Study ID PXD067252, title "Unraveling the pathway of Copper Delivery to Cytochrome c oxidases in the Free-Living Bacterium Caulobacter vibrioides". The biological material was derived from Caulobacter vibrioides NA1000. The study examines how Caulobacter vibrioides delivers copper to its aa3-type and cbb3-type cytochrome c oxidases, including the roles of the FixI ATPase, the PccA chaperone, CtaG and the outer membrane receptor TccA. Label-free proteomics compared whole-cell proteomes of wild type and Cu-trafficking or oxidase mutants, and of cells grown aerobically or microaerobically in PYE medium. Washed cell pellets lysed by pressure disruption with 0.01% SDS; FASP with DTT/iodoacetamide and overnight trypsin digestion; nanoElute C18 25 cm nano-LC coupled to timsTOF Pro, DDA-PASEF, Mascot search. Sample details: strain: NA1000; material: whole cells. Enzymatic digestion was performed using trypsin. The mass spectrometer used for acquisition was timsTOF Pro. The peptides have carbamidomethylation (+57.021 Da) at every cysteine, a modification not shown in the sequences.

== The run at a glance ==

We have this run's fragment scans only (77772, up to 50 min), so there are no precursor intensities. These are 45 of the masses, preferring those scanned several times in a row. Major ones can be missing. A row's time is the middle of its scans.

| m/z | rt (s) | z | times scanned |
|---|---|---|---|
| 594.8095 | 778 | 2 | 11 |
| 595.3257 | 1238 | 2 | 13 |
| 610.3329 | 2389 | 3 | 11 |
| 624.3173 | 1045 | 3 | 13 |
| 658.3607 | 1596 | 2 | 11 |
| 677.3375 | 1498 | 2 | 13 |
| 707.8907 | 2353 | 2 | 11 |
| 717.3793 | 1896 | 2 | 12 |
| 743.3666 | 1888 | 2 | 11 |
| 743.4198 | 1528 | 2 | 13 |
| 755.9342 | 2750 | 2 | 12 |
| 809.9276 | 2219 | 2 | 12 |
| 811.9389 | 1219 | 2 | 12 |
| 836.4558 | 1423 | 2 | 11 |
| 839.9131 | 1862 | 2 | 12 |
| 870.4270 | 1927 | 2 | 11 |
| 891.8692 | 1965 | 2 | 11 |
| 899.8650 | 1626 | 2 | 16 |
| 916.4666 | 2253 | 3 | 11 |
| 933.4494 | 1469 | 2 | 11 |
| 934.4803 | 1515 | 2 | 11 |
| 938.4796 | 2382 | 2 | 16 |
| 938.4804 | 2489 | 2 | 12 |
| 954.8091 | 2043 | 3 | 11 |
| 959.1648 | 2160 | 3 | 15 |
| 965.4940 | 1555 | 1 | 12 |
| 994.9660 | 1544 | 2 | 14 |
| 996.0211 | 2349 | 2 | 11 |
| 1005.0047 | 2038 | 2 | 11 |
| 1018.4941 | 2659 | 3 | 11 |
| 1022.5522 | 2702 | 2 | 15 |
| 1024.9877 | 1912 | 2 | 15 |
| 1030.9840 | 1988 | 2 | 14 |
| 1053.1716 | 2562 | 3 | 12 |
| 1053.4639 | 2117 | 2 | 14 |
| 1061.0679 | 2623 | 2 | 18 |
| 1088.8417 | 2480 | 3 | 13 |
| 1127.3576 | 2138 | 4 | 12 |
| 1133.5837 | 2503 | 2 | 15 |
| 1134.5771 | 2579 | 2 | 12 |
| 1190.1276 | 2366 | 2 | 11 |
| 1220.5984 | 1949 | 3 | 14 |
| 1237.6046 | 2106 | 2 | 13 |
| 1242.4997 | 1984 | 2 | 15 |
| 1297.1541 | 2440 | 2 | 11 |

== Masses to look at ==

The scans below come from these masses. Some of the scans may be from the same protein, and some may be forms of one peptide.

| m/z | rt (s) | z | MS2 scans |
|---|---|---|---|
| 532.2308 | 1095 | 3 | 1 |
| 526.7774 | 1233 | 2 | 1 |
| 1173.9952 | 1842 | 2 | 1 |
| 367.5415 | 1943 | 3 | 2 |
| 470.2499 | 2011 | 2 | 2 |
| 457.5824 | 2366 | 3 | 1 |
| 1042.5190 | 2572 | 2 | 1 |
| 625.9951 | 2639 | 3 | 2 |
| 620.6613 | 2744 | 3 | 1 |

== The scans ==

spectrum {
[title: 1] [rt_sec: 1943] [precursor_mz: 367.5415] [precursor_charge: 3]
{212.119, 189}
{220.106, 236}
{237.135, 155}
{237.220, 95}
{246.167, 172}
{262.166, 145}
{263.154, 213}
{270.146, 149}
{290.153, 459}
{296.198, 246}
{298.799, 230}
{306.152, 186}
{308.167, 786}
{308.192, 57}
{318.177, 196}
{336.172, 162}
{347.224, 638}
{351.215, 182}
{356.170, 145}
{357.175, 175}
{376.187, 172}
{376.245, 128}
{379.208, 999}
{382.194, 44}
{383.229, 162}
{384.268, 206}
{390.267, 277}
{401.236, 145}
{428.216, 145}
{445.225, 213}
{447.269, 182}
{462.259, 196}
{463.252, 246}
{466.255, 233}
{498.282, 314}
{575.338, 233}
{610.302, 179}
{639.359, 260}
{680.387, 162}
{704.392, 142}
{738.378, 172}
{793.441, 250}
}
Top candidate: AVHAFLDSLK, probability 0.99
Assignments:
- 308.167: b3
- 347.224: y3
- 351.215: a4
- 356.170: HAF internal
- 376.187: FLD internal
- 379.208: b4
- 445.225: y4-NH3
- 462.259: y4
- 575.338: y5
- 639.359: b6
- 704.392: y6-H2O
- 793.441: y7

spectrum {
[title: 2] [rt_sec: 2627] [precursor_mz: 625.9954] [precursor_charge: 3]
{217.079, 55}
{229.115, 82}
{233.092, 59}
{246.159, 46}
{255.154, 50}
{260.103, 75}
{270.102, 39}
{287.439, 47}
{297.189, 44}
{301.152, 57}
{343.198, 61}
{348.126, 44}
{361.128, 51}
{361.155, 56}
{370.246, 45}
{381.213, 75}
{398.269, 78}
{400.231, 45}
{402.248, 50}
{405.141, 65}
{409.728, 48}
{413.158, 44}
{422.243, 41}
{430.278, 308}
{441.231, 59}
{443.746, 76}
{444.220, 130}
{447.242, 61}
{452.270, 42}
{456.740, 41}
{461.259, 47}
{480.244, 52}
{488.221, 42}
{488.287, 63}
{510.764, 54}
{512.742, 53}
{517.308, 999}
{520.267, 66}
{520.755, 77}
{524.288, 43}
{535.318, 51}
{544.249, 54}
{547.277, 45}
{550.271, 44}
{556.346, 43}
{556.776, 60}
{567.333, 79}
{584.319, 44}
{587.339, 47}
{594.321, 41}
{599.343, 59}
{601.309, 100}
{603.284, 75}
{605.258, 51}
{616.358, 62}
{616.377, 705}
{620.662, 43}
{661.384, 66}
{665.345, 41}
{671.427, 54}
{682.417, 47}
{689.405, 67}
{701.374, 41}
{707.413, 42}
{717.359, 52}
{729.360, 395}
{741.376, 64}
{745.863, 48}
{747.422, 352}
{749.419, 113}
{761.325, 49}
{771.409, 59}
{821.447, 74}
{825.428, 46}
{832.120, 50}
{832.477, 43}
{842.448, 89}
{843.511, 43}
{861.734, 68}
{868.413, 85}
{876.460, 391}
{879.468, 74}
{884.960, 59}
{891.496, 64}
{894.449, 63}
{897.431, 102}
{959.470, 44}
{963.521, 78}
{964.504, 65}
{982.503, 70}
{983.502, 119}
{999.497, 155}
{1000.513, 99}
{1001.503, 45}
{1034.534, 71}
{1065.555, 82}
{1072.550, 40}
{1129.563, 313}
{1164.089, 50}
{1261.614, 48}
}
Top candidate: AGLKPM(ox)DLASEMVSALAR, probability 0.99
Assignments:
- 246.159: y2
- 343.198: SALA internal
- 370.246: b4
- 430.278: y4
- 488.221: KPM(ox)D internal
- 517.308: y5
- 544.249: PM(ox)DLA internal
- 556.776: b11-NH3^2
- 599.343: y6-NH3
- 616.377: y6
- 729.360: b7
- 747.422: y7
- 825.428: b8-NH3
- 842.448: b8
- 876.460: y8
- 894.449: y17-NH3^2
- 982.503: b10-H2O
- 983.502: b10-NH3
- 1000.513: b10
- 1034.534: y10
- 1065.555: b11-CH4SO
- 1129.563: b11

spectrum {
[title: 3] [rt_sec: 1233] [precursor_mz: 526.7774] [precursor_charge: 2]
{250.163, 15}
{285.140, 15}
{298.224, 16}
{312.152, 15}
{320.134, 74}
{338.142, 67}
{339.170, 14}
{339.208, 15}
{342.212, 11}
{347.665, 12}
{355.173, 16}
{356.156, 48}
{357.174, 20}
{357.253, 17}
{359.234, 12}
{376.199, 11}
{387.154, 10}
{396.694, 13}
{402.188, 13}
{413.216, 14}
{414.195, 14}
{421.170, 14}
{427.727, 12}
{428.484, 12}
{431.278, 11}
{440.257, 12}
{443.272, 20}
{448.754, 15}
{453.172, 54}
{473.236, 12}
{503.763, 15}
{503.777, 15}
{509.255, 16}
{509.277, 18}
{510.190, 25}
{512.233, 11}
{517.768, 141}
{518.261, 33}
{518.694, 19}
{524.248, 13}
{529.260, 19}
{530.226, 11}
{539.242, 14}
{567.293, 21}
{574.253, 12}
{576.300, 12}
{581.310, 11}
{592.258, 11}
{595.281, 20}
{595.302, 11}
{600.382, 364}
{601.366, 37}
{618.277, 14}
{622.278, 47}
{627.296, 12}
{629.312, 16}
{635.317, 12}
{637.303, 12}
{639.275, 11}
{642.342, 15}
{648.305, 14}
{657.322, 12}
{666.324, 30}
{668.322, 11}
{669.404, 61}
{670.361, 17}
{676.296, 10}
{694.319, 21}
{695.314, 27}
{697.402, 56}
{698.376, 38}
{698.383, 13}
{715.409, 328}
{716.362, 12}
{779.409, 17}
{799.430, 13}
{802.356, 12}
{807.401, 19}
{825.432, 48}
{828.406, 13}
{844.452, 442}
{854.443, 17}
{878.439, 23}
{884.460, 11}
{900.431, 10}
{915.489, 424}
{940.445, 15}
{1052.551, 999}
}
Top candidate: HAEN(deam)GLAIAR, probability 0.99
Assignments:
- 320.134: b3-H2O
- 338.142: b3
- 342.212: y3-NH3
- 347.665: b7^2
- 357.174: N(deam)GLA internal
- 359.234: y3
- 453.172: b4
- 510.190: b5
- 517.768: prec-H2O^2
- 518.261: prec-NH3^2
- 600.382: y6
- 666.324: a7
- 676.296: b7-H2O
- 694.319: b7
- 698.383: y7-NH3
- 715.409: y7
- 779.409: a8
- 807.401: b8
- 844.452: y8
- 878.439: b9
- 915.489: y9
- 1052.551: prec

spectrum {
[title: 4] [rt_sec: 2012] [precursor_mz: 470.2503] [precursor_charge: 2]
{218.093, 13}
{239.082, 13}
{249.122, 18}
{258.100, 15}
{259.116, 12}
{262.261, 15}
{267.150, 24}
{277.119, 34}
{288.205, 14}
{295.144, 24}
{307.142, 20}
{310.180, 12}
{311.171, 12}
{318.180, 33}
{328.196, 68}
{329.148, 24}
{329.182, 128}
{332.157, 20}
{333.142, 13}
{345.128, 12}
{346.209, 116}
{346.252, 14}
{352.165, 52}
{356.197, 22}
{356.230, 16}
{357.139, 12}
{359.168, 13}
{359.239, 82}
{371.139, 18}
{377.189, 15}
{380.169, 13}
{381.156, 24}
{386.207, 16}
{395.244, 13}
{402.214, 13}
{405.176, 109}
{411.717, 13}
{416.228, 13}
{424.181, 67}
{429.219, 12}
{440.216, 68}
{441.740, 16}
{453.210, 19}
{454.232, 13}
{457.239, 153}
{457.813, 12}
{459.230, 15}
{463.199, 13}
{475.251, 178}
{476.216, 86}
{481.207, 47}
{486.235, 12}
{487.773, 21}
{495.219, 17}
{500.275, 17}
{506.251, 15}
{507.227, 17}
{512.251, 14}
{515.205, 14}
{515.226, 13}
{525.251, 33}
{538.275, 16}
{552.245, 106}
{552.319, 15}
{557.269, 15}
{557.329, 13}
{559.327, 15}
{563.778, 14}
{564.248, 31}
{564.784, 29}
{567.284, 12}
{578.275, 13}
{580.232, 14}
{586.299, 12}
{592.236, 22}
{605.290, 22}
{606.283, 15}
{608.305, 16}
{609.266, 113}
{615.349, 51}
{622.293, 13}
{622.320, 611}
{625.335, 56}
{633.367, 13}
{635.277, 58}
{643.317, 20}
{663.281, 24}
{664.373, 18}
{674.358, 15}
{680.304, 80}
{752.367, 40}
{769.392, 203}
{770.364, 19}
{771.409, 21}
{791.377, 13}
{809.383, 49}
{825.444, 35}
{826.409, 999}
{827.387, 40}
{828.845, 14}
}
Top candidate: IGFFEQAK, probability 0.99
Assignments:
- 249.122: FE-CO internal
- 267.150: FF-CO internal
- 277.119: FE internal
- 295.144: FF internal
- 318.180: b3
- 328.196: y3-H2O
- 329.148: EQA internal
- 329.182: y3-NH3
- 346.209: y3
- 352.165: GFF internal
- 405.176: FEQ internal
- 457.239: y4-H2O
- 475.251: y4
- 476.216: FEQA internal
- 481.207: GFFE internal
- 552.245: FFEQ internal
- 605.290: y5-NH3
- 622.320: y5
- 752.367: y6-NH3
- 769.392: y6
- 809.383: y7-NH3
- 826.409: y7

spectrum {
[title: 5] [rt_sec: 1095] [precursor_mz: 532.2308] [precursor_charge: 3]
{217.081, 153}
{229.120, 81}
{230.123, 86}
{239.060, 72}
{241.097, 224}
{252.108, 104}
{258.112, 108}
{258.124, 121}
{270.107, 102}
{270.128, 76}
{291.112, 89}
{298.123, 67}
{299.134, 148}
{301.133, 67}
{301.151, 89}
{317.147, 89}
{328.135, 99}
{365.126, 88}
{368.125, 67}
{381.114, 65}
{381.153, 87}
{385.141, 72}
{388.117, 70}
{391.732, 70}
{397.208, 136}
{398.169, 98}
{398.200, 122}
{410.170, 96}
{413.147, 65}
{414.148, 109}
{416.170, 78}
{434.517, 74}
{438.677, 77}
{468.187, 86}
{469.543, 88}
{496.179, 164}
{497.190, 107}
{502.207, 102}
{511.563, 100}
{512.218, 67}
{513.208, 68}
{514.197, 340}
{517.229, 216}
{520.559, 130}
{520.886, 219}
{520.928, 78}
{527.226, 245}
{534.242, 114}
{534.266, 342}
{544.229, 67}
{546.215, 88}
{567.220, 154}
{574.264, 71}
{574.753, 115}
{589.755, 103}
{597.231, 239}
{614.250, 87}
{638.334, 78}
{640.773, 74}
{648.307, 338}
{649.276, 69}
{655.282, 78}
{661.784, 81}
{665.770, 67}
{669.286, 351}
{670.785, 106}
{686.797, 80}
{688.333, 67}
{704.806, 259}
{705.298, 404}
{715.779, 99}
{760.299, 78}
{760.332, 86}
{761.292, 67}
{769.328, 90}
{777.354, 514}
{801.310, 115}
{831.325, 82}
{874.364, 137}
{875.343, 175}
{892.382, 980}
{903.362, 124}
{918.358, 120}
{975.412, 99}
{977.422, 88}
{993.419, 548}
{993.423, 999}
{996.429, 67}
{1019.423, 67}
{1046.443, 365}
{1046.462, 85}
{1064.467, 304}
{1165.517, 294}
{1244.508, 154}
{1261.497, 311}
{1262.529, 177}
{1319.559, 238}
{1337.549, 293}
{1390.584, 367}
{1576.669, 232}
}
Top candidate: WAGDTATDENHYSK, probability 0.99
Assignments:
- 217.081: DT internal
- 252.108: NH internal
- 258.124: b2
- 381.153: ENH internal
- 397.208: y3
- 496.179: DENH internal
- 502.207: NHYS internal
- 513.208: b5-H2O
- 534.266: y4
- 574.753: y10-NH3^2
- 640.773: y11^2
- 648.307: y5
- 669.286: y12^2
- 704.806: y13^2
- 715.779: b13-H2O^2
- 760.332: y6-NH3
- 777.354: y6
- 874.364: y7-H2O
- 892.382: y7
- 975.412: y8-H2O
- 993.423: y8
- 1046.462: y9-H2O
- 1064.467: y9
- 1165.517: y10
- 1262.529: y11-H2O
- 1319.559: y12-H2O
- 1337.549: y12
- 1390.584: y13-H2O

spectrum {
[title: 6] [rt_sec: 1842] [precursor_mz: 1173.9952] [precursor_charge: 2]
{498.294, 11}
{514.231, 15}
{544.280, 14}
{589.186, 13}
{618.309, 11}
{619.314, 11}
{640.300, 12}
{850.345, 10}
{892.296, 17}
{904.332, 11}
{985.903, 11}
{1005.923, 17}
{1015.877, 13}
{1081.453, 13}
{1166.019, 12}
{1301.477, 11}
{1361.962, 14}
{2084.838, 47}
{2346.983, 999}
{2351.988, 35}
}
Top candidate: YVGGHSDCFMGSVATCDDAVAK, probability 0.60 / another sequence or form, probability 0.40
Assignments:
- 514.231: b5
- 618.309: y6
- 985.903: y18^2
- 1015.877: b19^2
- 2084.838: y20
- 2346.983: prec

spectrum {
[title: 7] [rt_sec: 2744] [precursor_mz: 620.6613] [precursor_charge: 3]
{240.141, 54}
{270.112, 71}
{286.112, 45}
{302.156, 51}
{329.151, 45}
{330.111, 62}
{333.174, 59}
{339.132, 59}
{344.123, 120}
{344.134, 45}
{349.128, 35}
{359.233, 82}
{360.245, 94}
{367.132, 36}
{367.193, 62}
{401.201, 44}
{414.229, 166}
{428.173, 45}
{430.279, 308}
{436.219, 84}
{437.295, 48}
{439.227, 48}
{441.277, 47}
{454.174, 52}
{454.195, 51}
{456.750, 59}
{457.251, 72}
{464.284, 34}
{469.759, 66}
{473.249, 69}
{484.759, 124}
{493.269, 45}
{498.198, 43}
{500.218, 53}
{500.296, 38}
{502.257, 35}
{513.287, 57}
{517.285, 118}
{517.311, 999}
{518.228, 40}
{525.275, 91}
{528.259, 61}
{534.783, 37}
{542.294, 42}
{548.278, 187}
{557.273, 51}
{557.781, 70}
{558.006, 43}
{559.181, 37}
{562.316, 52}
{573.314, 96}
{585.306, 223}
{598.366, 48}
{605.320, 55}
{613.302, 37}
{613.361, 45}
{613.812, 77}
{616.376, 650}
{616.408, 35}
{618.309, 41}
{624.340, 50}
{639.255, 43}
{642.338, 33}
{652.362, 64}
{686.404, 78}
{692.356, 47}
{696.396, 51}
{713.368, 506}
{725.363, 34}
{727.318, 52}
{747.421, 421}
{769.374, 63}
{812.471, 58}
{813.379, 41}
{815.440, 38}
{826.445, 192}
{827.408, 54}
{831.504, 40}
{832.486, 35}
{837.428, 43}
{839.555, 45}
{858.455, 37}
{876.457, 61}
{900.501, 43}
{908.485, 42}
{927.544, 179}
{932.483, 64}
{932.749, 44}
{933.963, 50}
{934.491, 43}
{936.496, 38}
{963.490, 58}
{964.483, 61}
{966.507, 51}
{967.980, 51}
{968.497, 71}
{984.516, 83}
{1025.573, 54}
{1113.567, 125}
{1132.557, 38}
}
Compared with scan 2, the neutral mass is about 16.00 Da lighter. The peaks in common include that scan's y4, y5, y6, y7 and y8. Moved by the same mass: that scan's b7 to 713.368, b8 to 826.445, b10 to 984.516, b11 to 1113.567.
Top candidate: AGLKPMDLASEMVSALAR, probability 0.90
Assignments:
- 401.201: LASE internal
- 430.279: y4
- 473.249: y9-H2O^2
- 517.311: y5
- 548.278: b11-H2O^2
- 598.366: y6-H2O
- 616.376: y6
- 713.368: b7
- 747.421: y7
- 826.445: b8
- 858.455: y8-H2O
- 876.457: y8
- 963.490: y9
- 966.507: b10-H2O
- 984.516: b10
- 1113.567: b11

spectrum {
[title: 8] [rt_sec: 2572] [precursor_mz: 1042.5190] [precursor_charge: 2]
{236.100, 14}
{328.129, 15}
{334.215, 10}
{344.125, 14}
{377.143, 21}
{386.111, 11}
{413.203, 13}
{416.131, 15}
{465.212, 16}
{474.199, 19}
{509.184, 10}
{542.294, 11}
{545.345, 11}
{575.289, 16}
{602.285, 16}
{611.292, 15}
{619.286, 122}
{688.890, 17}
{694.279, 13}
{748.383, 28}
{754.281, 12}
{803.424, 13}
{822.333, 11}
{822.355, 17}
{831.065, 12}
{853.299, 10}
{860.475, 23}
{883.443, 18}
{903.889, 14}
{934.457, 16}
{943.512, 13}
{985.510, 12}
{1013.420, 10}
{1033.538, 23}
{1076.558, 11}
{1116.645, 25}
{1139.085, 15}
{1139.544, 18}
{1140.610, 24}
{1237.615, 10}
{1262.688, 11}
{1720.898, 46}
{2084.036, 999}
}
Top candidate: DFTGACGLFGVVLKPCSQK, probability 0.60 / another sequence or form, probability 0.40
Assignments:
- 474.199: b5-H2O
- 619.286: y5
- 822.355: b8
- 860.475: y7
- 1033.538: prec-H2O^2
- 1262.688: y11
- 1720.898: y16
- 2084.036: prec

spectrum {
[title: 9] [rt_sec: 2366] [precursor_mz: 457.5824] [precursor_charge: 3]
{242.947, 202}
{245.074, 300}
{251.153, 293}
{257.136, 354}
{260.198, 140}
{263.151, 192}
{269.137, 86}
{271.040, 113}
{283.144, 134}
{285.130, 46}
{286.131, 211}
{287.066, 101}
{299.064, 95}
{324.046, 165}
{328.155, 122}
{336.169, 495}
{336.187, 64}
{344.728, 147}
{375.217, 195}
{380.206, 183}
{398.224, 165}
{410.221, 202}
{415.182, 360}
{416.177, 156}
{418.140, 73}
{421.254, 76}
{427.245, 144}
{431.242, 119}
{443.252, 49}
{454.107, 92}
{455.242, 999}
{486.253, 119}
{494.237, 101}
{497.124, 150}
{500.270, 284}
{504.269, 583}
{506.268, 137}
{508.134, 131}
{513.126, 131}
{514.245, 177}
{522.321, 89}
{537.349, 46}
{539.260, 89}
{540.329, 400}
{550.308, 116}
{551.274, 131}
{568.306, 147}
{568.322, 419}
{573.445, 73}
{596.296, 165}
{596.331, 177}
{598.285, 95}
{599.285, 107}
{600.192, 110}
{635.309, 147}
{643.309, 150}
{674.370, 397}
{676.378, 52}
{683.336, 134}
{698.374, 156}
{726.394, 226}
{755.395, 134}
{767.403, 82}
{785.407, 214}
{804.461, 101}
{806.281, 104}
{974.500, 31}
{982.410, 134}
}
Top candidate: FHIGLEGIEDLK, probability 0.99
Assignments:
- 257.136: a2
- 260.198: y2
- 285.130: b2
- 375.217: y3
- 380.206: b3-H2O
- 398.224: b3
- 415.182: GIED internal
- 421.254: HIGL internal
- 427.245: a4
- 455.242: b4
- 486.253: y4-H2O
- 504.269: y4
- 540.329: a5
- 550.308: b5-H2O
- 568.322: b5
- 674.370: y6
- 785.407: y7-H2O

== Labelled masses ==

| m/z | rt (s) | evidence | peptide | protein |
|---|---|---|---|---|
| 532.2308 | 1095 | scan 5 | WAGDTATDENHYSK | Ubiquinone biosynthesis protein COQ9 (A0A0H3CD66) |
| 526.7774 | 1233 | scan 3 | HAEN(deam)GLAIAR | Cystathionine beta-lyase (A0A0H3C825) |
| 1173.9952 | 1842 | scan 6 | YVGGHSDCFMGSVATCDDAVAK (uncertain) | Cystathionine beta-lyase (A0A0H3C825), if the peptide is right |
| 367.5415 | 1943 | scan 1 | AVHAFLDSLK | Cystathionine beta-lyase (A0A0H3C825) |
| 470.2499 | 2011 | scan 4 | IGFFEQAK | coaE |
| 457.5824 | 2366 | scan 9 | FHIGLEGIEDLK | Cystathionine beta-lyase (A0A0H3C825) |
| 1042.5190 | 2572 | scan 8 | DFTGACGLFGVVLKPCSQK (uncertain) | Cystathionine beta-lyase (A0A0H3C825), if the peptide is right |
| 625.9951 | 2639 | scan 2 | AGLKPM(ox)DLASEMVSALAR | Ubiquinone biosynthesis protein COQ9 (A0A0H3CD66) |
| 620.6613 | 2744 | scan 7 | AGLKPMDLASEMVSALAR | Ubiquinone biosynthesis protein COQ9 (A0A0H3CD66) |

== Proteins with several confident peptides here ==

- Scans 1, 3 and 9: 3 peptides of Cystathionine beta-lyase (CCNA_01491, A0A0H3C825). These scans cover residues 257-266, 313-322 and 360-371 of its 386 residues. Scans 6 and 8 may belong here too.
- Scans 2, 5 and 7: 2 peptides of Ubiquinone biosynthesis protein COQ9 (CCNA_03405, A0A0H3CD66). These scans cover residues 148-161 and 203-220 of its 225 residues.